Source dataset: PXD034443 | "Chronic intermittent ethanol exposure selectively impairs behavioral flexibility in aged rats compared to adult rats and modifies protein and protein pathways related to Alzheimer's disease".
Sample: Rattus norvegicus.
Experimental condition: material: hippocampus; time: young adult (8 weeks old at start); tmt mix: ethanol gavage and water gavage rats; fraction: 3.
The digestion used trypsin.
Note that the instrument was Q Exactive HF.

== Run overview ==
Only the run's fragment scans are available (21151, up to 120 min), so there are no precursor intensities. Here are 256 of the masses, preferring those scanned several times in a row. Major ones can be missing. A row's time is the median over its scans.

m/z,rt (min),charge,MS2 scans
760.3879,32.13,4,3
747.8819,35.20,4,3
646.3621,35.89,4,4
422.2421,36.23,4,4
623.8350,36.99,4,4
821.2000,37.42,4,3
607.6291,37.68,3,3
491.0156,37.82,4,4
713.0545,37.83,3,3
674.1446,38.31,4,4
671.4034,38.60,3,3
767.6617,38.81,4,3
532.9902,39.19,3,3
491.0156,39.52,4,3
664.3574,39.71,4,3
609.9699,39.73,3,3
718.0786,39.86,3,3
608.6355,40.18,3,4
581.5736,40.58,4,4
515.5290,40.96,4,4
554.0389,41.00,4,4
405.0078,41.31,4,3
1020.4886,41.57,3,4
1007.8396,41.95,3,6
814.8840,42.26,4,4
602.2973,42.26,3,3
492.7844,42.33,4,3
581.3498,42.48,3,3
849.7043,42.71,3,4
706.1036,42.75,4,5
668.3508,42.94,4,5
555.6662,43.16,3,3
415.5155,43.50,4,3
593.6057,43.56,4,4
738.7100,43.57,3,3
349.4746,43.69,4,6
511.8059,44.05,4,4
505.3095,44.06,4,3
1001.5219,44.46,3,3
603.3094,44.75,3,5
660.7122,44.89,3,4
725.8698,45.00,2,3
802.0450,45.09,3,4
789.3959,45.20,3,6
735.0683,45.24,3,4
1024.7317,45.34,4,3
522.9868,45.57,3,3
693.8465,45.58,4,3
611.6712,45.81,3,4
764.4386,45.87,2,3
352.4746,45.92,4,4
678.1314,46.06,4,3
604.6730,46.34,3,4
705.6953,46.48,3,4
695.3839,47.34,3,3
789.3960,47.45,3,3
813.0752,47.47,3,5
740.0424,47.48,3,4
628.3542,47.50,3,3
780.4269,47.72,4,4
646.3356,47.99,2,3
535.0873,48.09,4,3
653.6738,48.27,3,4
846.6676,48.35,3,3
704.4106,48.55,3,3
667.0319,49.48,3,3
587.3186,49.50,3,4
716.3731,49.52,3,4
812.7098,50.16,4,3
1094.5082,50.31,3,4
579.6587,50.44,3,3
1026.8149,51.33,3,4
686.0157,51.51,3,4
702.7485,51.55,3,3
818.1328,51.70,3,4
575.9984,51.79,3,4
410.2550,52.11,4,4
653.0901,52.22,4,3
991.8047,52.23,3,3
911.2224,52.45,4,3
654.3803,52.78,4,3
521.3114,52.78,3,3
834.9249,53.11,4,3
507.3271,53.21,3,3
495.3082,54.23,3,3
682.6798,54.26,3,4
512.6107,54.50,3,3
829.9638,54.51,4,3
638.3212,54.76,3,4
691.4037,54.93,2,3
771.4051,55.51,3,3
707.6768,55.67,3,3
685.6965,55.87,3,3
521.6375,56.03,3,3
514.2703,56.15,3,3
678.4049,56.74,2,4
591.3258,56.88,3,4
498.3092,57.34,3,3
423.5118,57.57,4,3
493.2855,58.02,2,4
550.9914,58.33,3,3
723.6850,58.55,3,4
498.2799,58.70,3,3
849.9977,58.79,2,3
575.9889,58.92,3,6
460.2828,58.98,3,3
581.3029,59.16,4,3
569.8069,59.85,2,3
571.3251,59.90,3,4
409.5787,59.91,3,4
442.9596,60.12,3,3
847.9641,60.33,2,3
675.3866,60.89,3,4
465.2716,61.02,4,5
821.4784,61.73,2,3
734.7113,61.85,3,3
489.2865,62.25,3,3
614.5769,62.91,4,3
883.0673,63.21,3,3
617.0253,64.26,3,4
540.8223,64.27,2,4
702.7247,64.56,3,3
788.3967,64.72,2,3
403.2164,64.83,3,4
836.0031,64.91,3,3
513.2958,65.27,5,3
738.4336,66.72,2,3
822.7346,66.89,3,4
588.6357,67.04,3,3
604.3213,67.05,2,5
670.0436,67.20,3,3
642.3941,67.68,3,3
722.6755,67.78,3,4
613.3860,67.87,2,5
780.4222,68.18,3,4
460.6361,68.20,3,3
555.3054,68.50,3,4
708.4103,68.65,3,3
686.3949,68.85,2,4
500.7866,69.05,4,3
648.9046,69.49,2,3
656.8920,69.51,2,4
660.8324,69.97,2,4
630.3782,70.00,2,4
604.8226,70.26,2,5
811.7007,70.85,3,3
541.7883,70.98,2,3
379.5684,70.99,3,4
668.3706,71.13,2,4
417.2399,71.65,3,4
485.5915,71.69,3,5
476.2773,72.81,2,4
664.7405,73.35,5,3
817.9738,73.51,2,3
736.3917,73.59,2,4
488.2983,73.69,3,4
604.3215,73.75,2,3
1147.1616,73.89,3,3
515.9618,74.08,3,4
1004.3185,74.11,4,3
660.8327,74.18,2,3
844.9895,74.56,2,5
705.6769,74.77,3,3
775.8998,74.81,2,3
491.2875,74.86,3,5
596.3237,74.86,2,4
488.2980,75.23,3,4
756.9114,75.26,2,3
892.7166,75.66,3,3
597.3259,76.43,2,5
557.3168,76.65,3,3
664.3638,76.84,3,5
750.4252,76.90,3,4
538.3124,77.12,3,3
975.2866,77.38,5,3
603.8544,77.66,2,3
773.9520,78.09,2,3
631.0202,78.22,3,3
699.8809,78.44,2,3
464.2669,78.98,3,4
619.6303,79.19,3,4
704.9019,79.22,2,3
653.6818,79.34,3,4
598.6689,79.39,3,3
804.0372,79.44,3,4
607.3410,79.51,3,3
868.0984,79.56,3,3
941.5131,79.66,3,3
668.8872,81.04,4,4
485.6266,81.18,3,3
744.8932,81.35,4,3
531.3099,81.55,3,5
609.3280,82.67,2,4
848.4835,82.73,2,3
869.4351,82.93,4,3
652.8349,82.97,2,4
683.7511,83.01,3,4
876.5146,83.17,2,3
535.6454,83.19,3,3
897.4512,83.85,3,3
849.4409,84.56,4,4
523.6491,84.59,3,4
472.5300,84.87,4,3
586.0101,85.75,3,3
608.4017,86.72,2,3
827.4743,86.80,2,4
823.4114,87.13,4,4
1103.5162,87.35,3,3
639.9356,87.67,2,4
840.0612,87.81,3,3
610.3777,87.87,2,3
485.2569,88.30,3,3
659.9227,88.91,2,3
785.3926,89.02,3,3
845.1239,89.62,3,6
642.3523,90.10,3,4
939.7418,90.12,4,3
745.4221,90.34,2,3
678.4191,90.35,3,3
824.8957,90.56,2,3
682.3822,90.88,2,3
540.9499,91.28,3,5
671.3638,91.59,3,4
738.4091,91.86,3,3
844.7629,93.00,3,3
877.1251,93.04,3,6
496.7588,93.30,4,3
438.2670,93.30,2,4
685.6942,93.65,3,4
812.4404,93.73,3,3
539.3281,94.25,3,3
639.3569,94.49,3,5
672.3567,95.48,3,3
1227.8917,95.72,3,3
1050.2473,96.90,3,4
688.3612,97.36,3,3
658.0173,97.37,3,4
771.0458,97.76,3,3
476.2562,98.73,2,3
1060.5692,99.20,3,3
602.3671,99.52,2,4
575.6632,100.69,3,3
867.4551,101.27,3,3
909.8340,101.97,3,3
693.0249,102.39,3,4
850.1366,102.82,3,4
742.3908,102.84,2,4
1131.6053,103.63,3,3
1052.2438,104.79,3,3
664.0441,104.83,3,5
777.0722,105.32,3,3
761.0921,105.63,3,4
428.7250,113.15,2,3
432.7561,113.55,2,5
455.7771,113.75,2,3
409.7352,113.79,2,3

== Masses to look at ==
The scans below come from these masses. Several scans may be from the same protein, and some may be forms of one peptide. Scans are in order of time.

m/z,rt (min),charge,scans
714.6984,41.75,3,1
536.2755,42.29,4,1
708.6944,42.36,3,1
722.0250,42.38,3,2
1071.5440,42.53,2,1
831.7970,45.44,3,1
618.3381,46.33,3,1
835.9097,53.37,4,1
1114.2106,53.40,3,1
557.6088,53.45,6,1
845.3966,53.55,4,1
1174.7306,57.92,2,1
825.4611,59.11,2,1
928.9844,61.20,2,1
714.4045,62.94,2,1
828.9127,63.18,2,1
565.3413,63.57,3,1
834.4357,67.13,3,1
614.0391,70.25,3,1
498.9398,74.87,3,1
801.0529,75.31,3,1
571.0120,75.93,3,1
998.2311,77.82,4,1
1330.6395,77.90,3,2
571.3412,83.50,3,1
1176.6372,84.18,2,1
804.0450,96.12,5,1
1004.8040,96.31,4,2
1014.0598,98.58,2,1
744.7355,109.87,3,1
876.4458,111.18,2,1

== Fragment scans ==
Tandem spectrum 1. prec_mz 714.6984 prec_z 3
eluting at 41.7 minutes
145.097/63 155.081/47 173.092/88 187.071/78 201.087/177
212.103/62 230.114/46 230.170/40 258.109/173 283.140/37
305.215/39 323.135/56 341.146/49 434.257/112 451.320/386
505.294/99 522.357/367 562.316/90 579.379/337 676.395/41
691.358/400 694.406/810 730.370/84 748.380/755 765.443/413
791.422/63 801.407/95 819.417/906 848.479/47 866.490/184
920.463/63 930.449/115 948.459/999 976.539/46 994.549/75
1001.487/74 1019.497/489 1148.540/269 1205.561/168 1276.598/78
Fragment matches:
451.32 y1 +K[TMTpro]
522.36 y2 +A
579.38 y3 +G
694.41 y4 +D
765.44 y5 +A
866.49 y6 +T
994.55 y8 +GA
434.26 b1 +[TMTpro]-E
505.29 b2 +A
562.32 b3 +G
691.36 b4 +E
748.38 b5 +G
819.42 b6 +A
948.46 b7 +E
1019.50 b8 +A
1148.54 b9 +E
1205.56 b10 +G
1276.60 b11 +A
676.40 y4-H2O
848.48 y6-H2O
976.54 y8-H2O
730.37 b5-H2O
801.41 b6-H2O
930.45 b7-H2O
1001.49 b8-H2O
791.42 a6
920.46 a7
145.10 AT-CO internal
155.08 AT-H2O internal
173.09 AT internal
187.07 GE internal
201.09 AE internal
212.10 GAT-H2O internal
230.11 GAT internal
258.11 AGE internal
305.22 cleaved tag
Call: [TMTpro]-EAGEGAEAEGATADGAK[TMTpro]
Confidence: 99%
Protein: Myristoylated alanine-rich C-kinase substrate (Marcks, P30009)

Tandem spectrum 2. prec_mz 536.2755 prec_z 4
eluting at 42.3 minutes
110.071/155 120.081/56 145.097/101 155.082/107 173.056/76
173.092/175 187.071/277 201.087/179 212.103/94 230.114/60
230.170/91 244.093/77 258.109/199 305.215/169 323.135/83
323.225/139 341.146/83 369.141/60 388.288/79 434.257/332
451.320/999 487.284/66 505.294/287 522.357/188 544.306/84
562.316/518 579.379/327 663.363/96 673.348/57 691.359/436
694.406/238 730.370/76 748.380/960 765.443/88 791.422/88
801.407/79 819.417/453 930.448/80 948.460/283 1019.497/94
The same neutral mass as scan 1, at another charge. Shared peaks include that scan's b6, b7, b8, y1, y2, y3, y4 and y5.
Fragment matches:
451.32 y1 +K[TMTpro]
522.36 y2 +A
579.38 y3 +G
694.41 y4 +D
765.44 y5 +A
434.26 b1 +[TMTpro]-E
505.29 b2 +A
562.32 b3 +G
691.36 b4 +E
748.38 b5 +G
819.42 b6 +A
948.46 b7 +E
1019.50 b8 +A
487.28 b2-H2O
544.31 b3-H2O
673.35 b4-H2O
730.37 b5-H2O
801.41 b6-H2O
930.45 b7-H2O
663.36 a4
791.42 a6
145.10 AT-CO internal
155.08 AT-H2O internal
173.06 DG internal
173.09 AT internal
187.07 GE internal
201.09 AE internal
212.10 GAT-H2O internal
230.11 GAT internal
244.09 GEG internal
258.11 AGE internal
305.22 cleaved tag
Call: [TMTpro]-EAGEGAEAEGATADGAK[TMTpro]
Confidence: 99%
Protein: Myristoylated alanine-rich C-kinase substrate (Marcks, P30009)

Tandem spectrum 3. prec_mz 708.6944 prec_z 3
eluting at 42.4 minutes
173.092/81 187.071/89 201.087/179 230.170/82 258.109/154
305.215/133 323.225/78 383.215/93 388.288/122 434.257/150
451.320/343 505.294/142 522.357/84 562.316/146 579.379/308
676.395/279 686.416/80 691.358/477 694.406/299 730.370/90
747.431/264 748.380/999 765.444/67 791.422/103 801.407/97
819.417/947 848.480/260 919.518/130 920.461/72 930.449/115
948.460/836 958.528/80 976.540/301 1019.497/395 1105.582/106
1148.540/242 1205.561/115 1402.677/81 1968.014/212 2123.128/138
Fragment matches: none
Call: not identified

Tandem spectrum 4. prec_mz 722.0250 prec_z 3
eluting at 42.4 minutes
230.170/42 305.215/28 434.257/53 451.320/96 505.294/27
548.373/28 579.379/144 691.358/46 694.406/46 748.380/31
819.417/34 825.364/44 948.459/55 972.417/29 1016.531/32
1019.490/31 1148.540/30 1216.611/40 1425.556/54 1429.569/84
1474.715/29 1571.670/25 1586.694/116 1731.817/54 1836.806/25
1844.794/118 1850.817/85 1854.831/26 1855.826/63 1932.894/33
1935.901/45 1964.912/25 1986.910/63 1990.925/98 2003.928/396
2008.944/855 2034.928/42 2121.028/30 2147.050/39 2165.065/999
Fragment matches: none
Call: none found

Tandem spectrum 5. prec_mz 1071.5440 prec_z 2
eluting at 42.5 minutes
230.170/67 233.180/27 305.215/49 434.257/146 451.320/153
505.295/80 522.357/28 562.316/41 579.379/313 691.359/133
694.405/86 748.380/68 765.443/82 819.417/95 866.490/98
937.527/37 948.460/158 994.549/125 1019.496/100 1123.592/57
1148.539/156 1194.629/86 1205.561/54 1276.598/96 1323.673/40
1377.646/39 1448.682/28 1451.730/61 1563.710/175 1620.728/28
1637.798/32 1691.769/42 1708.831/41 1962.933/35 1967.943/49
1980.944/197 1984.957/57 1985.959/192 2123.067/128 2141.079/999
Same neutral mass as scan 1, at another charge. Shared peaks include that scan's b11, y1, y2, y3, y4, y5, y6 and y8.
Fragment matches:
451.32 y1 +K[TMTpro]
522.36 y2 +A
579.38 y3 +G
694.41 y4 +D
765.44 y5 +A
866.49 y6 +T
937.53 y7 +A
994.55 y8 +G
1123.59 y9 +E
1194.63 y10 +A
1323.67 y11 +E
1451.73 y13 +GA
1637.80 y15 +GE
1708.83 y16 +A
434.26 b1 +[TMTpro]-E
505.30 b2 +A
562.32 b3 +G
691.36 b4 +E
748.38 b5 +G
819.42 b6 +A
948.46 b7 +E
1019.50 b8 +A
1148.54 b9 +E
1205.56 b10 +G
1276.60 b11 +A
1377.65 b12 +T
1448.68 b13 +A
1563.71 b14 +D
1620.73 b15 +G
1691.77 b16 +A
305.22 cleaved tag
Call: [TMTpro]-EAGEGAEAEGATADGAK[TMTpro]
Confidence: 99%
Protein: Myristoylated alanine-rich C-kinase substrate (Marcks, P30009)

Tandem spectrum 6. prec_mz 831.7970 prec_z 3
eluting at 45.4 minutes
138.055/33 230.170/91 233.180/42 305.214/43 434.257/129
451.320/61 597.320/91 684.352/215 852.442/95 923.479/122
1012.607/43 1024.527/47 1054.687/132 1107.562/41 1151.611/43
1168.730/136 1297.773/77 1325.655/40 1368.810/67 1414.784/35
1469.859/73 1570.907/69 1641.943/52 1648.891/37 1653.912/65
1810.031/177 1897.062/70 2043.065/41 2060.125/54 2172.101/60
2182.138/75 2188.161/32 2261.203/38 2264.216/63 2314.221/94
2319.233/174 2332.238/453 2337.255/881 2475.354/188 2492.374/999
Fragment matches:
451.32 y1 +K[TMTpro]
1054.69 y5
1168.73 y6 +N
1297.77 y7 +E
1368.81 y8 +A
1469.86 y9 +T
1570.91 y10 +T
1641.94 y11 +A
1810.03 y13 +PA
1897.06 y14 +S
2060.13 y15 +Y
434.26 b1 +[TMTpro]-E
597.32 b2 +Y
684.35 b3 +S
852.44 b5 +PA
923.48 b6 +A
1024.53 b7 +T
1325.66 b10 +TAE
2043.07 b15
1107.56 b8-H2O
305.21 cleaved tag
Call: [TMTpro]-EYSPAATTAENGGGK[TMTpro]K[TMTpro]
Confidence: 99%
Protein: Sodium/potassium-transporting ATPase subunit alpha-2 (Atp1a2, P06686)

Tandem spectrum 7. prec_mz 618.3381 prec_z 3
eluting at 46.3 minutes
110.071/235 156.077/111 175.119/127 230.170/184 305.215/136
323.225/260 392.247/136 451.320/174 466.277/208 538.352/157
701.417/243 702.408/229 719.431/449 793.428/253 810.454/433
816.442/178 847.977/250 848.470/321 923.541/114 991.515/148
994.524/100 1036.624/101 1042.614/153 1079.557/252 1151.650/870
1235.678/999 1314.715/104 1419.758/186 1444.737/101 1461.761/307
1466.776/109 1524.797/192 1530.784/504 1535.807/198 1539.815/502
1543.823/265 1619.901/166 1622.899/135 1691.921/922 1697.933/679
Fragment matches:
175.12 y1 +R
466.28 y4 +PPP
719.43 y6 +PR
848.47 y7 +E
1461.76 y13
392.25 b1 +[TMTpro]-S
702.41 y6-NH3
1444.74 y13-NH3
1466.78 b11-H2O
305.22 cleaved tag
Call: [TMTpro]-SPFNGPTEPRPPPR
Confidence: 90%
Protein: Transcription factor p65 (Rela, Q7TQN4)
Probably co-isolated: [TMTpro]-HRPDLIDYSK[TMTpro]/3 at m/z 618.02, with y1 451.32, y2 538.35, y3 701.42, b4 810.45, y4 816.44, b5 923.54, b6 1036.62, y6 1042.61, b7 1151.65, b8 1314.72

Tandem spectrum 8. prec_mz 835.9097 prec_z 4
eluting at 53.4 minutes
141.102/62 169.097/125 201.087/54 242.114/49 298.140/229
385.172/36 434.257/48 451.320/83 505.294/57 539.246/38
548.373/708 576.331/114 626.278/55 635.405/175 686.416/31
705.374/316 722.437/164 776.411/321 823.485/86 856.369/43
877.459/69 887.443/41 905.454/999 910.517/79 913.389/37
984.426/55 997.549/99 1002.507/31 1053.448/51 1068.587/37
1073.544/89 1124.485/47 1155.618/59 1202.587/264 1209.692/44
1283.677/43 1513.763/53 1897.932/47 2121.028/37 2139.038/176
Fragment matches:
451.32 y1 +K[TMTpro]
548.37 y2 +P
635.41 y3 +S
722.44 y4 +S
823.49 y5 +T
910.52 y6 +S
997.55 y7 +S
1068.59 y8 +A
1155.62 y9 +S
1283.68 y11 +GA
1513.76 y13 +TE
1897.93 y17
2139.04 y20 +PGS
434.26 b1 +[TMTpro]-E
505.29 b2 +A
576.33 b3 +A
705.37 b4 +E
776.41 b5 +A
905.45 b6 +E
1002.51 b7 +P
1073.54 b8 +A
1202.59 b9 +E
2121.03 y20-H2O
887.44 b6-H2O
877.46 a6
141.10 PA-CO internal
169.10 PA internal
201.09 AE internal
242.11 PGS internal
298.14 AEP internal
385.17 PSAE internal
539.25 PAEPGS internal
Call: [TMTpro]-EAAEAEPAEPGSPSAETEGASASSTSSPK[TMTpro]
Confidence: 99%
Protein: Myristoylated alanine-rich C-kinase substrate (Marcks, P30009)

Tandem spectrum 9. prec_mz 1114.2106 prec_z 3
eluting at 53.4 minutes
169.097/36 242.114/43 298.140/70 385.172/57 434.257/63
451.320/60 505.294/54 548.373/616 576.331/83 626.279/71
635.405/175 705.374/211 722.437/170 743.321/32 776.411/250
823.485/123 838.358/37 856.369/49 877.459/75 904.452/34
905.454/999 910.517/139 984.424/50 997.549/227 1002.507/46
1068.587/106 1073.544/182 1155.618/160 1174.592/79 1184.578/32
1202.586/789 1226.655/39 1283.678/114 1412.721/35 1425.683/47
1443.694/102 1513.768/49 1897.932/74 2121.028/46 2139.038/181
Same neutral mass as scan 8, in a different charge state and at about the same time. Recurring here: that scan's y6, y7, y8, y9, y11, y13, y17 and y20.
Fragment matches:
451.32 y1 +K[TMTpro]
548.37 y2 +P
635.41 y3 +S
722.44 y4 +S
823.49 y5 +T
910.52 y6 +S
997.55 y7 +S
1068.59 y8 +A
1155.62 y9 +S
1226.66 y10 +A
1283.68 y11 +G
1412.72 y12 +E
1513.77 y13 +T
1897.93 y17
2139.04 y20 +PGS
434.26 b1 +[TMTpro]-E
505.29 b2 +A
576.33 b3 +A
705.37 b4 +E
776.41 b5 +A
905.45 b6 +E
1002.51 b7 +P
1073.54 b8 +A
1202.59 b9 +E
1443.69 b12 +PGS
2121.03 y20-H2O
1184.58 b9-H2O
1425.68 b12-H2O
877.46 a6
1174.59 a9
169.10 PA internal
242.11 PGS internal
298.14 AEP internal
385.17 PSAE internal
Call: [TMTpro]-EAAEAEPAEPGSPSAETEGASASSTSSPK[TMTpro]
Confidence: 99%
Protein: Myristoylated alanine-rich C-kinase substrate (Marcks, P30009)

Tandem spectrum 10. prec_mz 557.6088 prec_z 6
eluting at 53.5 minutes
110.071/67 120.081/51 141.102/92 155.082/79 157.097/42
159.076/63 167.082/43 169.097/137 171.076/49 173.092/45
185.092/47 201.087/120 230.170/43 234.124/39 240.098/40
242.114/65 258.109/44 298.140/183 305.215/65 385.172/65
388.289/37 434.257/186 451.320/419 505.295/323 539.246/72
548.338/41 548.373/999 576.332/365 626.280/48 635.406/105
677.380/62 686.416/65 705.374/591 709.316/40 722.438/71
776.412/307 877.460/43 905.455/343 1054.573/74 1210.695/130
The same neutral mass as scan 8, in a different charge state and at about the same time. The peaks in common include scan 8's b3, b4, b5, b6, y1, y2, y3 and y4.
Fragment matches:
451.32 y1 +K[TMTpro]
548.37 y2 +P
635.41 y3 +S
722.44 y4 +S
434.26 b1 +[TMTpro]-E
505.30 b2 +A
576.33 b3 +A
705.37 b4 +E
776.41 b5 +A
905.46 b6 +E
548.34 a3
677.38 a4
877.46 a6
141.10 PA-CO internal
155.08 PG internal
157.10 SP-CO internal
159.08 SA internal
167.08 SP-H2O internal
169.10 PA internal
173.09 AE-CO internal
185.09 SP internal
201.09 AE internal
240.10 EGA-H2O internal
242.11 PGS internal
258.11 EGA internal
298.14 AEP internal
385.17 PSAE internal
539.25 PAEPGS internal
305.22 cleaved tag
Call: [TMTpro]-EAAEAEPAEPGSPSAETEGASASSTSSPK[TMTpro]
Confidence: 90%
Protein: Myristoylated alanine-rich C-kinase substrate (Marcks, P30009)

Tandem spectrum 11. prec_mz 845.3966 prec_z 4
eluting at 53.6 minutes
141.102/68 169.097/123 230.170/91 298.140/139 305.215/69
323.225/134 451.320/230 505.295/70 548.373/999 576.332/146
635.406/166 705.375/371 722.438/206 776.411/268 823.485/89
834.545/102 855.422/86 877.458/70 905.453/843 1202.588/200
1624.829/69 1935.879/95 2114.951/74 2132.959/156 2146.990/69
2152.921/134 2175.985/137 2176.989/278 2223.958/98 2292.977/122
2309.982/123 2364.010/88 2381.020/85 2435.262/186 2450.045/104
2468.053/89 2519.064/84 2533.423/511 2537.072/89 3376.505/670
Against scan 9, this peptide measures about 37.95 Da heavier. Recurring here: that scan's b5, b6, b9, y1, y2, y3, y4 and y5. Moved by the same mass: that scan's y17 to 1935.88, y20 to 2176.99.
Fragment matches:
451.32 y1 +K[TMTpro]
548.37 y2 +P
635.41 y3 +S
722.44 y4 +S
823.49 y5 +T
1935.88 y17
2176.99 y20 +PGS
505.30 b2 +[TMTpro]-EA
576.33 b3 +A
705.38 b4 +E
776.41 b5 +A
905.45 b6 +E
1202.59 b9 +PAE
2152.92 b19
2223.96 b20 +A
2292.98 b21-H2O
2364.01 b22-H2O
877.46 a6
141.10 PA-CO internal
169.10 PA internal
298.14 AEP internal
305.22 cleaved tag
Call: [TMTpro]-EAAEAEPAEPGSPSAETEGASASSTSSPK[TMTpro] + a calcium ion in place of two protons (+37.947 Da) (site open)
Confidence: 90%
Protein: Myristoylated alanine-rich C-kinase substrate (Marcks, P30009)

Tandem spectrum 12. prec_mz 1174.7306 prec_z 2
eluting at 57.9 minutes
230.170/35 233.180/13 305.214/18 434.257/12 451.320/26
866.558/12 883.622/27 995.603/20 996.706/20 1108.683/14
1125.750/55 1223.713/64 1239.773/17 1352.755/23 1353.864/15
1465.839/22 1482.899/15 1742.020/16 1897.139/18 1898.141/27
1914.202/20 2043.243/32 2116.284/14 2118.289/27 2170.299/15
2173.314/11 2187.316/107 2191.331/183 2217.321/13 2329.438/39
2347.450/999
Fragment matches:
451.32 y1 +K[TMTpro]
883.62 y2 +K[TMTpro]
996.71 y3 +L
1125.75 y4 +E
1353.86 y6 +LD
1482.90 y7 +E
434.26 b1 +[TMTpro]-E
866.56 b2 +K[TMTpro]
995.60 b3 +E
1108.68 b4 +L
1223.71 b5 +D
1352.76 b6 +E
1465.84 b7 +L
1898.14 b8 +K[TMTpro]
305.21 cleaved tag
Call: [TMTpro]-EK[TMTpro]ELDELK[TMTpro]K[TMTpro]
Confidence: 99%
Protein: Sodium/potassium-transporting ATPase subunit alpha-2 (Atp1a2, P06686)

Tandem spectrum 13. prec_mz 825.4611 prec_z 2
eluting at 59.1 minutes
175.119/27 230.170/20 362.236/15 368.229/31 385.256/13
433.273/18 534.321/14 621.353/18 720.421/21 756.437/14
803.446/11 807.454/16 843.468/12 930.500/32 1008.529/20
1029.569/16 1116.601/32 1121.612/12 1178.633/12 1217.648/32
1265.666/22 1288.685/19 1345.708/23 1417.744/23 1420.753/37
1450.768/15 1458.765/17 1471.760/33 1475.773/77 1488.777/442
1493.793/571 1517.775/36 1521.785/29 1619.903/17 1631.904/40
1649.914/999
Fragment matches:
175.12 y1 +R
385.26 y3 +PL
756.44 y8
843.47 y9 +S
930.50 y10 +S
1029.57 y11 +V
1116.60 y12 +S
1217.65 y13 +T
1288.69 y14 +A
362.24 b1 +[TMTpro]-G
433.27 b2 +A
534.32 b3 +T
621.35 b4 +S
720.42 b5 +V
807.45 b6 +S
1008.53 b9 +SGG
1121.61 b10 +L
1178.63 b11 +G
1265.67 b12 +S
368.23 y3-NH3
1649.91 p
Call: [TMTpro]-GATSVSSGGLGSPLR
Confidence: 90%
Protein: MAP7 domain-containing protein 2 (Map7d2, D4A4L4)

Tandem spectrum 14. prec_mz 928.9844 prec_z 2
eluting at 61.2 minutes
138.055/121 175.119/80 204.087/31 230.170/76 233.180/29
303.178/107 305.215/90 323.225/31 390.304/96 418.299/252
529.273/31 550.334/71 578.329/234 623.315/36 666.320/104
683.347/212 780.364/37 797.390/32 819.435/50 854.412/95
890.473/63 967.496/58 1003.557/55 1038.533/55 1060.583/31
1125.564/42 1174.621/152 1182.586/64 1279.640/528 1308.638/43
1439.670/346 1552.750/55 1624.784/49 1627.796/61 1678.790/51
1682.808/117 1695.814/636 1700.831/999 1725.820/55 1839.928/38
Fragment matches:
175.12 y1 +R
303.18 y2 +Q
529.27 y4 +PE
683.35 y6 +PG
797.39 y7 +N
854.41 y8 +G
967.50 y9 +L
1038.53 y10 +A
1125.56 y11 +S
1182.59 y12 +G
1279.64 y13 +P
1439.67 y14 +C[Carbamidomethyl]
418.30 b1 +[TMTpro]-L
578.33 b2 +C[Carbamidomethyl]
819.44 b5 +PGS
890.47 b6 +A
1003.56 b7 +L
1060.58 b8 +G
1174.62 b9 +N
666.32 y6-NH3
780.36 y7-NH3
390.30 a1
550.33 a2
305.22 cleaved tag
Call: [TMTpro]-LC[Carbamidomethyl]PGSALGNPGPEQR
Confidence: 99%
Protein: Anion exchange protein 3 (Slc4a3, P23348)

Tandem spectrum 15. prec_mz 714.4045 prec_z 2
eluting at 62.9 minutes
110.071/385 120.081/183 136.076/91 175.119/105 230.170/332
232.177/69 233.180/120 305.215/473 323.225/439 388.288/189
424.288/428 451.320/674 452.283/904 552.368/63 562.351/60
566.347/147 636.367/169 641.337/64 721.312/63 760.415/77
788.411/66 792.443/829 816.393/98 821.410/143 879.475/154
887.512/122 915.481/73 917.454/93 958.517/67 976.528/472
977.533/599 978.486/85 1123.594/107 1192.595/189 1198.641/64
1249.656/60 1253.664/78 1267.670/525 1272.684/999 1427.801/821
Fragment matches:
451.32 y1 +K[TMTpro]
566.35 y2 +D
792.44 y4 +PE
879.48 y5 +S
976.53 y6 +P
452.28 b1 +[TMTpro]-F
636.37 b3 +PS
958.52 y6-H2O
424.29 a1
1427.80 p
120.08 imm. F
305.22 cleaved tag
Call: [TMTpro]-FPSPEDK[TMTpro]
Confidence: 99%
Protein: Rab3 GTPase-activating protein catalytic subunit (Rab3gap1, F1LP59)

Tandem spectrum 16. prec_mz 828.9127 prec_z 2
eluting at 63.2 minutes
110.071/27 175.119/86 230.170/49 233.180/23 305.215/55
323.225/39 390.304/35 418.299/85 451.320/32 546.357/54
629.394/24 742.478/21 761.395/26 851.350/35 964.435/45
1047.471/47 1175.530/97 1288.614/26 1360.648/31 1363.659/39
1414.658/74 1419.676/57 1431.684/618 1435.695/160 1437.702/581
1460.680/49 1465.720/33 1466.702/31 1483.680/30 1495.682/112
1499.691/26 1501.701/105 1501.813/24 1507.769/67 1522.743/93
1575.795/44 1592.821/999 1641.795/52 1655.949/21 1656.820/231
Fragment matches:
175.12 y1 +R
851.35 y6
964.44 y7 +L
418.30 b1 +[TMTpro]-L
546.36 b2 +Q
1047.47 y8-CH4SO
1175.53 y9-CH4SO
629.39 b3-CH4SO
742.48 b4-CH4SO
390.30 a1
1656.82 p
305.22 cleaved tag
Call: [TMTpro]-LQM[Oxidation]LNC[Carbamidomethyl]C[Carbamidomethyl]IER
Confidence: 90%
Protein: Rab3 GTPase-activating protein catalytic subunit (Rab3gap1, F1LP59)

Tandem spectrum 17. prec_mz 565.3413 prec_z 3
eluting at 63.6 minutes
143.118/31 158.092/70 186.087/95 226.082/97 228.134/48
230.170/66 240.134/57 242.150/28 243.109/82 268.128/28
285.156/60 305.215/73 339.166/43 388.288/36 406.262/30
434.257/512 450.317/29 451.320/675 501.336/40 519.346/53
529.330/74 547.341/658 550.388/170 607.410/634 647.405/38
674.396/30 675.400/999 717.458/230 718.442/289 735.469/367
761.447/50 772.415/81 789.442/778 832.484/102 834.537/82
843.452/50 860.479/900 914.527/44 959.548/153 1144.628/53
Fragment matches:
451.32 y1 +K[TMTpro]
550.39 y2 +V
607.41 y3 +G
735.47 y4 +Q
834.54 y5 +V
434.26 b1 +[TMTpro]-E
547.34 b2 +I
675.40 b3 +Q
789.44 b4 +N
860.48 b5 +A
959.55 b6 +V
1144.63 b8 +QG
717.46 y4-H2O
718.44 y4-NH3
529.33 b2-H2O
772.42 b4-NH3
843.45 b5-NH3
406.26 a1
519.35 a2
647.41 a3
761.45 a4
832.48 a5
158.09 NA-CO internal
186.09 NA internal
228.13 VQ internal
242.15 IQ internal
243.11 QN internal
285.16 NAV internal
305.22 cleaved tag
Call: [TMTpro]-EIQNAVQGVK[TMTpro]
Confidence: 99%
Protein: Clusterin (Clu, P05371)

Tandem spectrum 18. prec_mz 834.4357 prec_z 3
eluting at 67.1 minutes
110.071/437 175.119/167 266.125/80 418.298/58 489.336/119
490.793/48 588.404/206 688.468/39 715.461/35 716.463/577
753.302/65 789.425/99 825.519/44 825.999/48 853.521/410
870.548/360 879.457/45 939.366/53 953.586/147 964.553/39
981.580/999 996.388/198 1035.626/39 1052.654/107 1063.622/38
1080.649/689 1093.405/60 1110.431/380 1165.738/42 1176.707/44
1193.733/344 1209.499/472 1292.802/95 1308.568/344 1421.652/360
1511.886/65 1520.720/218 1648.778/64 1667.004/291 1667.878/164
Fragment matches:
175.12 y1 +R
753.30 y6
939.37 y8 +GE
996.39 y9 +G
1110.43 y10 +N
1209.50 y11 +V
1308.57 y12 +V
1421.65 y13 +L
1520.72 y14 +V
1648.78 y15 +Q
418.30 b1 +[TMTpro]-I
489.34 b2 +A
588.40 b3 +V
716.46 b4 +Q
853.52 b5 +H
981.58 b6 +Q
1080.65 b7 +V
1193.73 b8 +L
1292.80 b9 +V
1093.41 y10-NH3
964.55 b6-NH3
1063.62 b7-NH3
1176.71 b8-NH3
688.47 a4
953.59 a6
1052.65 a7
1165.74 a8
266.13 QH internal
110.07 imm. H
Call: [TMTpro]-IAVQHQVLVVNGGEC[Carbamidomethyl]MTADR
Confidence: 99%
Protein: RB1-inducible coiled-coil protein 1 (Rb1cc1, D3ZHK4)

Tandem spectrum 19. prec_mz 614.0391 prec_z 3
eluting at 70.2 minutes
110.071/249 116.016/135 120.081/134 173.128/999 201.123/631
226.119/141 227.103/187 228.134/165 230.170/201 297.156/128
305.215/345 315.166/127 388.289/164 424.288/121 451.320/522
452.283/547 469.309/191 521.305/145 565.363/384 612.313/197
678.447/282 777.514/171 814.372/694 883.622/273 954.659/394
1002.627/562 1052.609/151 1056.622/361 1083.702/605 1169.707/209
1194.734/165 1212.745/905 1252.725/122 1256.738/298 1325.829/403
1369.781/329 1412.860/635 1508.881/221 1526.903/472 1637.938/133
Fragment matches:
451.32 y1 +K[TMTpro]
883.62 y2 +K[TMTpro]
954.66 y3 +A
1083.70 y4 +E
1212.75 y5 +E
1325.83 y6 +L
1412.86 y7 +S
1526.90 y8 +N
201.12 b2 +SL
1194.73 y5-H2O
1508.88 y8-H2O
173.13 a2
228.13 LN internal
297.16 LNS-H2O internal
315.17 LNS internal
305.22 cleaved tag
Call: SLLNSLEEAK[TMTpro]K[TMTpro]
Confidence: 99%
Protein: Clusterin (Clu, P05371)

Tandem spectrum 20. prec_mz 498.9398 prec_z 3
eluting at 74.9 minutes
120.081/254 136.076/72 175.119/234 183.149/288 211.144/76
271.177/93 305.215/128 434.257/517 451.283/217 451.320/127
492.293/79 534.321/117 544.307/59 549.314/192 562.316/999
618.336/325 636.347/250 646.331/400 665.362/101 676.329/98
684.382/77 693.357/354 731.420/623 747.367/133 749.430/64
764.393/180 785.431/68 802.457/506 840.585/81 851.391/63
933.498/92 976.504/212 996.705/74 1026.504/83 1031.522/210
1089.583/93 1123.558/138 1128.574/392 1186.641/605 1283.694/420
Fragment matches:
175.12 y1 +R
492.29 y4 +GFI
549.31 y5 +G
618.34 y6 +S[Dehydrated]
731.42 y7 +I
802.46 y8 +A
933.50 y9 +M
434.26 b1 +[TMTpro]-E
562.32 b2 +Q
693.36 b3 +M
764.39 b4 +A
271.18 y2-NH3
785.43 y8-NH3
544.31 b2-H2O
676.33 b3-NH3
747.37 b4-NH3
534.32 a2
665.36 a3
120.08 imm. F
305.22 cleaved tag
Call: [TMTpro]-EQMAIS[Dehydrated]GGFIR
Confidence: 75%
Protein: Synaptosomal-associated protein 25 (Snap25, P60881), if the peptide is right

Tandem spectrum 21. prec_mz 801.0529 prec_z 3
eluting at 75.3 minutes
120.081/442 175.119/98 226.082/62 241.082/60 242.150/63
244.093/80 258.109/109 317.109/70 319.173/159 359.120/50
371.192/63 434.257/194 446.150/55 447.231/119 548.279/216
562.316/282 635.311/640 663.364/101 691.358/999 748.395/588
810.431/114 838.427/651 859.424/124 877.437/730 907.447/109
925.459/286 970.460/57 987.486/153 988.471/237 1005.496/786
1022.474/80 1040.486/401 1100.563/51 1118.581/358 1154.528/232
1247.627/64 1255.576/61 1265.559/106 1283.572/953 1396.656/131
Fragment matches:
175.12 y1 +R
319.17 y3 +GS
447.23 y4 +Q
548.28 y5 +T
635.31 y6 +S
748.40 y7 +L
877.44 y8 +E
1005.50 y9 +Q
1118.58 y10 +L
1247.63 y11 +E
434.26 b1 +[TMTpro]-E
562.32 b2 +Q
691.36 b3 +E
838.43 b4 +F
925.46 b5 +S
1040.49 b6 +D
1154.53 b7 +N
1283.57 b8 +E
1396.66 b9 +L
859.42 y8-H2O
987.49 y9-H2O
988.47 y9-NH3
1100.56 y10-H2O
907.45 b5-H2O
1022.47 b6-H2O
1265.56 b8-H2O
663.36 a3
810.43 a4
1255.58 a8
226.08 NE-H2O internal
242.15 LQ internal
244.09 NE internal
258.11 QE internal
317.11 SDN internal
359.12 DNE internal
371.19 ELQ internal
446.15 SDNE internal
120.08 imm. F
Call: [TMTpro]-EQEFSDNELQELSTQGSR
Confidence: 99%
Protein: Clusterin (Clu, P05371)

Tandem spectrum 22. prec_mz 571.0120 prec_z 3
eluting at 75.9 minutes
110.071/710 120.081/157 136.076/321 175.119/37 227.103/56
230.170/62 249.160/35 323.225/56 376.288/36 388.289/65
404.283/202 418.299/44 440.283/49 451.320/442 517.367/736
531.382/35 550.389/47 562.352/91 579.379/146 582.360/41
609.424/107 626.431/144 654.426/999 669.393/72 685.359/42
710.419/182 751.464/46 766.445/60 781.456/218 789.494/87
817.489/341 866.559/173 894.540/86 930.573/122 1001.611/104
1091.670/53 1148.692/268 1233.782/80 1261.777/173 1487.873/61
Fragment matches:
451.32 y1 +K[TMTpro]
579.38 y2 +Q
710.42 y3 +M
781.46 y4 +A
894.54 y5 +L
404.28 b1 +[TMTpro]-V
517.37 b2 +L
654.43 b3 +H
817.49 b4 +Y
930.57 b5 +L
1001.61 b6 +A
562.35 y2-NH3
376.29 a1
626.43 a3
789.49 a4
110.07 imm. H
136.08 imm. Y
Call: [TMTpro]-VLHYLAMQK[TMTpro]
Confidence: 99%
Protein: Rab3 GTPase-activating protein catalytic subunit (Rab3gap1, F1LP59)

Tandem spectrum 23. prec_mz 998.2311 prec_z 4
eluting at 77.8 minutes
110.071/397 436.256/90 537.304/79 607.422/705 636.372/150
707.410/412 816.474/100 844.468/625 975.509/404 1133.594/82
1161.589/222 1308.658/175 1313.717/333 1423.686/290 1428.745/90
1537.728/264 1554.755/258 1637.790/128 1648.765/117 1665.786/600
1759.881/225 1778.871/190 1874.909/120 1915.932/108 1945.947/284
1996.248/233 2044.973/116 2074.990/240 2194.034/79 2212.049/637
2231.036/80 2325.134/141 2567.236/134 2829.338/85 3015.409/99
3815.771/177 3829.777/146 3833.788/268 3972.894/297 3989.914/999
Fragment matches:
607.42 y2 +K[TMTpro]R
1313.72 y9
1428.75 y10 +D
1759.88 y13 +TTE
1874.91 y14 +D
1945.95 y15 +A
2074.99 y16 +E
2212.05 y17 +H
2325.13 y18 +I
2567.24 y20 +NQ
2829.34 y22 +FD
3015.41 y23 +W
436.26 b1 +[TMTpro]-M
537.30 b2 +T
636.37 b3 +V
707.41 b4 +A
844.47 b5 +H
975.51 b6 +M
1161.59 b7 +W
1308.66 b8 +F
1423.69 b9 +D
1537.73 b10 +N
1665.79 b11 +Q
1778.87 b12 +I
1915.93 b13 +H
2044.97 b14 +E
2231.04 b16 +AD
3815.77 b28
2194.03 y17-H2O
1648.77 b11-NH3
816.47 a5
1133.59 a7
1637.79 a11
3989.91 p
110.07 imm. H
Call: [TMTpro]-MTVAHMWFDNQIHEADTTEDQSGATFDK[TMTpro]R
Confidence: 99%
Protein: Sodium/potassium-transporting ATPase subunit alpha-2 (Atp1a2, P06686)

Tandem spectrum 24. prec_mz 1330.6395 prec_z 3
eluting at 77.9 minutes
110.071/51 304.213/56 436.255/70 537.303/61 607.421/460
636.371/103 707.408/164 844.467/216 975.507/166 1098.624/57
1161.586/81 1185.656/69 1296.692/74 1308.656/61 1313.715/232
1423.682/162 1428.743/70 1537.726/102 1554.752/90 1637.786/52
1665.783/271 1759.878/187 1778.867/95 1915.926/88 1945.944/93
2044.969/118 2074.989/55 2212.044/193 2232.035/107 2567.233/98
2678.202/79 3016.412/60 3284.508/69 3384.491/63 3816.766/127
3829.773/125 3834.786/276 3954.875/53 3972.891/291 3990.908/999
The same neutral mass as scan 23, in a different charge state and at about the same time. Shared peaks include that scan's y2, y9, y10, y13, y15, y16, y17 and y20.
Fragment matches:
607.42 y2 +K[TMTpro]R
304.21 y2(2+)
1098.62 y7
1185.66 y8 +S
1313.72 y9 +Q
1428.74 y10 +D
1759.88 y13 +TTE
1945.94 y15 +AD
2074.99 y16 +E
2212.04 y17 +H
2567.23 y20 +NQI
436.26 b1 +[TMTpro]-M
537.30 b2 +T
636.37 b3 +V
707.41 b4 +A
844.47 b5 +H
975.51 b6 +M
1161.59 b7 +W
1308.66 b8 +F
1423.68 b9 +D
1537.73 b10 +N
1665.78 b11 +Q
1778.87 b12 +I
1915.93 b13 +H
2044.97 b14 +E
1296.69 y9-NH3
1637.79 a11
110.07 imm. H
Call: [TMTpro]-MTVAHMWFDNQIHEADTTEDQSGATFDK[TMTpro]R
Confidence: 99%
Protein: Sodium/potassium-transporting ATPase subunit alpha-2 (Atp1a2, P06686)

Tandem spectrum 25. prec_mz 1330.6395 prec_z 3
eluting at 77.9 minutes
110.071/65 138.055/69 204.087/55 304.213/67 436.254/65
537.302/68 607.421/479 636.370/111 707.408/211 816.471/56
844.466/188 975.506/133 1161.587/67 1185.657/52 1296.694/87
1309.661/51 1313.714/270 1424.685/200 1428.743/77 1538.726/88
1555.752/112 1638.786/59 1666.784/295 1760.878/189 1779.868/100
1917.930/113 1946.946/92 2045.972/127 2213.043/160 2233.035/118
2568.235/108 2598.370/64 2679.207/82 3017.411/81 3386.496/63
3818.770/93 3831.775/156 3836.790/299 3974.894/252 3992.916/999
Same precursor as scan 24 and at about the same time. Shared peaks include that scan's b5, b6, b7, y2, y2(2+), y8, y9 and y10.
Fragment matches:
607.42 y2 +K[TMTpro]R
304.21 y2(2+)
1185.66 y8
1313.71 y9 +Q
1428.74 y10 +D
436.25 b1 +[TMTpro]-M
537.30 b2 +T
636.37 b3 +V
707.41 b4 +A
844.47 b5 +H
975.51 b6 +M
1161.59 b7 +W
1296.69 y9-NH3
816.47 a5
110.07 imm. H
Call: [TMTpro]-MTVAHMWFDNQIHEADTTEDQSGATFDK[TMTpro]R
Confidence: 90%
Protein: Sodium/potassium-transporting ATPase subunit alpha-2 (Atp1a2, P06686)

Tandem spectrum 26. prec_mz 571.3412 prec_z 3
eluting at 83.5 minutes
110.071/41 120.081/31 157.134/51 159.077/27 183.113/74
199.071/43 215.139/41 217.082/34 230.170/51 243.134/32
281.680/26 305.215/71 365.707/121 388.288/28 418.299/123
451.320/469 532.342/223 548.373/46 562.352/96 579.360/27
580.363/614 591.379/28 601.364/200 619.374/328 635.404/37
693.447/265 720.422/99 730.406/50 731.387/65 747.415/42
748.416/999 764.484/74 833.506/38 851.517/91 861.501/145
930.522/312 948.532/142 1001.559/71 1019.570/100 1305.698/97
Fragment matches:
451.32 y1 +K[TMTpro]
580.36 y2 +E
693.45 y3 +L
764.48 y4 +A
851.52 y5 +S
418.30 b1 +[TMTpro]-L
532.34 b2 +N
619.37 b3 +S
748.42 b4 +E
861.50 b5 +L
948.53 b6 +S
1019.57 b7 +A
562.35 y2-H2O
281.68 y2-H2O(2+)
833.51 y5-H2O
601.36 b3-H2O
730.41 b4-H2O
731.39 b4-NH3
930.52 b6-H2O
1001.56 b7-H2O
591.38 a3
720.42 a4
159.08 SA internal
199.07 SE-H2O internal
215.14 EL-CO internal
217.08 SE internal
243.13 EL internal
305.22 cleaved tag
Call: [TMTpro]-LNSELSALEK[TMTpro]
Confidence: 99%
Protein: RB1-inducible coiled-coil protein 1 (Rb1cc1, D3ZHK4)

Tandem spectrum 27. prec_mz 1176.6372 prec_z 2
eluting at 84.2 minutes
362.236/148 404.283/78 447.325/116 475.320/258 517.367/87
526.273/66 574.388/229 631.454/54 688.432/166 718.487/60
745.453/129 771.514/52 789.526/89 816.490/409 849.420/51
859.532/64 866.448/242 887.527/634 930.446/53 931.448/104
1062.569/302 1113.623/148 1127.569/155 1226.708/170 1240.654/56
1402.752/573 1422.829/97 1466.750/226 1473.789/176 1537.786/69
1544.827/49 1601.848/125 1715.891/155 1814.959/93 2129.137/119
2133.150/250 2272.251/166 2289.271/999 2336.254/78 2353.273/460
Fragment matches:
930.45 y10
362.24 b1 +[TMTpro]-G
475.32 b2 +I
574.39 b3 +V
688.43 b4 +N
745.45 b5 +G
816.49 b6 +A
887.53 b7 +A
1113.62 b9 +PE
1226.71 b10 +L
1422.83 b12 +PV
866.45 y10-CH4SO
1062.57 y12-CH4SO
447.33 a2
859.53 a7
Call: [TMTpro]-GIVNGAAPELPVPTGGPM[Oxidation]AGAR
Confidence: 90%
Protein: V-type proton ATPase subunit B, brain isoform (Atp6v1b2, P62815)

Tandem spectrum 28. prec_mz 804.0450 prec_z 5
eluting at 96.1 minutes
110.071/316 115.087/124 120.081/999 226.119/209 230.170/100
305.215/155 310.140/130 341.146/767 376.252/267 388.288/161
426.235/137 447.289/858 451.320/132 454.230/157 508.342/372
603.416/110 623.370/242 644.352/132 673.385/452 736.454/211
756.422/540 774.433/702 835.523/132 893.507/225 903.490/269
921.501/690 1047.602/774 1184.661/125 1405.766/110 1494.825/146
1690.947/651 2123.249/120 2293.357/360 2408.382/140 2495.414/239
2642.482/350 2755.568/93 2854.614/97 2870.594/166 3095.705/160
Fragment matches:
451.32 y1 +K[TMTpro]
508.34 y2 +G
623.37 y3 +D
736.45 y4 +L
835.52 y5 +V
1047.60 y7 +PD
1184.66 y8 +H
1494.83 y12
1690.95 y14 +PV
2123.25 y15 +K[TMTpro]
2293.36 y17 +GL
2408.38 y18 +N[Deamidated]
2495.41 y19 +S
2642.48 y20 +F
2755.57 y21 +I
2870.59 y22 +D
3095.71 y24 +PQ
376.25 b1 +[TMTpro]-A
447.29 b2 +A
673.39 b4 +PE
774.43 b5 +T
921.50 b6 +F
756.42 b5-H2O
903.49 b6-H2O
893.51 a6
226.12 PQ internal
341.15 PQD internal
454.23 PQDI internal
603.42 GLK[TMTpro] internal
110.07 imm. H
120.08 imm. F
305.22 cleaved tag
Call: [TMTpro]-AAPETFPQDIFSN[Deamidated]GLK[TMTpro]PVGGPVHPDVLDGK[TMTpro]
Confidence: 90%
Protein: MAP7 domain-containing protein 2 (Map7d2, D4A4L4)

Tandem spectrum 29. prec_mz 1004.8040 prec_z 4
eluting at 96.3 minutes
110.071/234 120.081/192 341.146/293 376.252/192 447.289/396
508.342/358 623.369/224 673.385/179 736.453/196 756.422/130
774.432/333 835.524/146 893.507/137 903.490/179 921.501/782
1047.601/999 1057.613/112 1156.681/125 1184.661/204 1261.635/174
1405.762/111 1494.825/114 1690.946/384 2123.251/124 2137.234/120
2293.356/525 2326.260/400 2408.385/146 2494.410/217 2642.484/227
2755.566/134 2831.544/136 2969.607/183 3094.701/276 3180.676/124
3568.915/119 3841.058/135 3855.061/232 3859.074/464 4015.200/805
Same neutral mass as scan 28, at another charge and at about the same time. Shared peaks include that scan's y8, y12, y14, y15, y17, y18, y20 and y21.
Fragment matches:
508.34 y2 +GK[TMTpro]
623.37 y3 +D
736.45 y4 +L
835.52 y5 +V
1047.60 y7 +PD
1184.66 y8 +H
1494.83 y12
1690.95 y14 +PV
2123.25 y15 +K[TMTpro]
2293.36 y17 +GL
2408.39 y18 +N[Deamidated]
2642.48 y20 +FS
2755.57 y21 +I
376.25 b1 +[TMTpro]-A
447.29 b2 +A
673.39 b4 +PE
774.43 b5 +T
921.50 b6 +F
1261.64 b9 +PQD
2326.26 b16
2969.61 b23
756.42 b5-H2O
903.49 b6-H2O
893.51 a6
341.15 PQD internal
110.07 imm. H
120.08 imm. F
Call: [TMTpro]-AAPETFPQDIFSN[Deamidated]GLK[TMTpro]PVGGPVHPDVLDGK[TMTpro]
Confidence: 90%
Protein: MAP7 domain-containing protein 2 (Map7d2, D4A4L4)

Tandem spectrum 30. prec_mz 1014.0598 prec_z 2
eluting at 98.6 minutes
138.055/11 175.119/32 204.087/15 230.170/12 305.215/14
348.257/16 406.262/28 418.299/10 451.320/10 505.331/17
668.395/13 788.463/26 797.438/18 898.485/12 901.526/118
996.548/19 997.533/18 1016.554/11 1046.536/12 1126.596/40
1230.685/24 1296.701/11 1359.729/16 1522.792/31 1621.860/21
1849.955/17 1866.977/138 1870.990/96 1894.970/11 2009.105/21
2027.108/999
Fragment matches:
175.12 y1 +R
901.53 y7
1016.55 y8 +D
1230.69 y10 +TL
1359.73 y11 +E
1522.79 y12 +Y
1621.86 y13 +V
406.26 b1 +[TMTpro]-T
505.33 b2 +V
668.40 b3 +Y
797.44 b4 +E
898.49 b5 +T
1126.60 b7 +LD
1296.70 b9 +IG
2027.11 p
305.22 cleaved tag
Call: [TMTpro]-TVYETLDIGW[Oxidation]QLLR
Confidence: 70%
Protein: V-type proton ATPase subunit B, brain isoform (Atp6v1b2, P62815), if the peptide is right

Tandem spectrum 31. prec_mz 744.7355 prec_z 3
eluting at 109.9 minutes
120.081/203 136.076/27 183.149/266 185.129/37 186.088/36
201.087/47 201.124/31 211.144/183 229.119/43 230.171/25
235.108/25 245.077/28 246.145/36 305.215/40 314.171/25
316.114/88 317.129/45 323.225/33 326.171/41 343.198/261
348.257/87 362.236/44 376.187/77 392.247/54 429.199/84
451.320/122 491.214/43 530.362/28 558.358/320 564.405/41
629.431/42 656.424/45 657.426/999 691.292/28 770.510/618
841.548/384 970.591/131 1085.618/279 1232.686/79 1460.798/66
Fragment matches:
246.15 y2 +IN
343.20 y3 +P
362.24 b1 +[TMTpro]-G
558.36 b3 +PV
657.43 b4 +V
770.51 b5 +L
841.55 b6 +A
970.59 b7 +E
1085.62 b8 +D
1232.69 b9 +F
1460.80 b11 +LD
229.12 y2-NH3
326.17 y3-NH3
530.36 a3
629.43 a4
183.15 PI-CO internal
185.13 LA internal
186.09 GQ internal
201.09 AE internal
211.14 PI internal
245.08 ED internal
314.17 LAE internal
316.11 AED internal
317.13 MGQ internal
376.19 DFL internal
429.20 LAED internal
491.21 DFLD internal
120.08 imm. F
305.22 cleaved tag
Call: [TMTpro]-GPVVLAEDFLDIMGQPIN
Confidence: 99%
Protein: V-type proton ATPase subunit B, brain isoform (Atp6v1b2, P62815)

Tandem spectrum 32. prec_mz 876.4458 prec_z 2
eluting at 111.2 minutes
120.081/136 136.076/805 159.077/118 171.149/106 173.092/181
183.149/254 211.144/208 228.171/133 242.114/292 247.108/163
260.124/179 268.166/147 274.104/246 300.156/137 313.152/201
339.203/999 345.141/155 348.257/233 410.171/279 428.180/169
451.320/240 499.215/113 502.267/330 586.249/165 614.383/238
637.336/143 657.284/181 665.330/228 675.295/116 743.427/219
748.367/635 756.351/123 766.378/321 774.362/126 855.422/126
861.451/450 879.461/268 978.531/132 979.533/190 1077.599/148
Fragment matches: none
Call: unknown

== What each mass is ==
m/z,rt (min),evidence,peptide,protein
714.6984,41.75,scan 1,[TMTpro]-EAGEGAEAEGATADGAK[TMTpro],Marcks
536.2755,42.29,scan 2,[TMTpro]-EAGEGAEAEGATADGAK[TMTpro],Marcks
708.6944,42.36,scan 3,unknown,-
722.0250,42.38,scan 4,unknown,-
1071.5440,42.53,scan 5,[TMTpro]-EAGEGAEAEGATADGAK[TMTpro],Marcks
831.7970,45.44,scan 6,[TMTpro]-EYSPAATTAENGGGK[TMTpro]K[TMTpro],Atp1a2
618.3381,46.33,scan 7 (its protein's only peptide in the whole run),[TMTpro]-SPFNGPTEPRPPPR,Rela (rests on one peptide)
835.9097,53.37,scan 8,[TMTpro]-EAAEAEPAEPGSPSAETEGASASSTSSPK[TMTpro],Marcks
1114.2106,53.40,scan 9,[TMTpro]-EAAEAEPAEPGSPSAETEGASASSTSSPK[TMTpro],Marcks
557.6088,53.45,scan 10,[TMTpro]-EAAEAEPAEPGSPSAETEGASASSTSSPK[TMTpro],Marcks
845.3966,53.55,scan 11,[TMTpro]-EAAEAEPAEPGSPSAETEGASASSTSSPK[TMTpro] + a calcium ion in place of two protons (+37.947 Da) (site open),Marcks
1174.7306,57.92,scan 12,[TMTpro]-EK[TMTpro]ELDELK[TMTpro]K[TMTpro],Atp1a2
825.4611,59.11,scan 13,[TMTpro]-GATSVSSGGLGSPLR,Map7d2
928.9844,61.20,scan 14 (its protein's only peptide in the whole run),[TMTpro]-LC[Carbamidomethyl]PGSALGNPGPEQR,Slc4a3 (rests on one peptide)
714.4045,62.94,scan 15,[TMTpro]-FPSPEDK[TMTpro],Rab3gap1
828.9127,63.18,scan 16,[TMTpro]-LQM[Oxidation]LNC[Carbamidomethyl]C[Carbamidomethyl]IER,Rab3gap1
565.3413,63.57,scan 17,[TMTpro]-EIQNAVQGVK[TMTpro],Clu
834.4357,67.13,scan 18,[TMTpro]-IAVQHQVLVVNGGEC[Carbamidomethyl]MTADR,Rb1cc1
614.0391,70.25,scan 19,SLLNSLEEAK[TMTpro]K[TMTpro],Clu
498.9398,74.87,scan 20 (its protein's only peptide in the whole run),[TMTpro]-EQMAIS[Dehydrated]GGFIR (uncertain),"Snap25, if the peptide is right (rests on one peptide)"
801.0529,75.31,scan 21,[TMTpro]-EQEFSDNELQELSTQGSR,Clu
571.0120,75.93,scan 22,[TMTpro]-VLHYLAMQK[TMTpro],Rab3gap1
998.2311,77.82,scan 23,[TMTpro]-MTVAHMWFDNQIHEADTTEDQSGATFDK[TMTpro]R,Atp1a2
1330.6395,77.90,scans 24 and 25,[TMTpro]-MTVAHMWFDNQIHEADTTEDQSGATFDK[TMTpro]R,Atp1a2
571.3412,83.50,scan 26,[TMTpro]-LNSELSALEK[TMTpro],Rb1cc1
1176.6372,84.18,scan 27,[TMTpro]-GIVNGAAPELPVPTGGPM[Oxidation]AGAR,Atp6v1b2
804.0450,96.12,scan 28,[TMTpro]-AAPETFPQDIFSN[Deamidated]GLK[TMTpro]PVGGPVHPDVLDGK[TMTpro],Map7d2
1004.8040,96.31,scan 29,[TMTpro]-AAPETFPQDIFSN[Deamidated]GLK[TMTpro]PVGGPVHPDVLDGK[TMTpro],Map7d2
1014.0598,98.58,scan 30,[TMTpro]-TVYETLDIGW[Oxidation]QLLR (uncertain),"Atp6v1b2, if the peptide is right"
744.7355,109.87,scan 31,[TMTpro]-GPVVLAEDFLDIMGQPIN,Atp6v1b2
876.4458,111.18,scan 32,unknown,-

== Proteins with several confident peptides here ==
- Scans 1, 2, 5, 8, 9, 10 and 11: 2 peptides of Myristoylated alanine-rich C-kinase substrate (Marcks, P30009). These scans cover residues 102-130 and 170-186 of its 309 residues.
- Scans 6, 12, 23, 24 and 25: 3 peptides of Sodium/potassium-transporting ATPase subunit alpha-2 (Atp1a2, P06686). These scans cover residues 8-23, 27-35 and 384-412 of its 1020 residues.
- Scans 13, 28 and 29: 2 peptides of MAP7 domain-containing protein 2 (Map7d2, D4A4L4). These scans cover residues 288-302 and 635-664 of its 763 residues.
- Scans 15, 16 and 22: 3 peptides of Rab3 GTPase-activating protein catalytic subunit (Rab3gap1, F1LP59). These scans cover residues 542-551, 790-798 and 847-853 of its 1014 residues.
- Scans 17, 19 and 21: 3 peptides of Clusterin (Clu, P05371). These scans cover residues 22-39, 44-53 and 68-78 of its 447 residues.
- Scans 18 and 26: 2 peptides of RB1-inducible coiled-coil protein 1 (Rb1cc1, D3ZHK4). These scans cover residues 38-57 and 1179-1188 of its 1588 residues.
- Scans 27 and 31: 2 peptides of V-type proton ATPase subunit B, brain isoform (Atp6v1b2, P62815). These scans cover residues 8-29 and 142-159 of its 511 residues. Scan 30 may belong here too.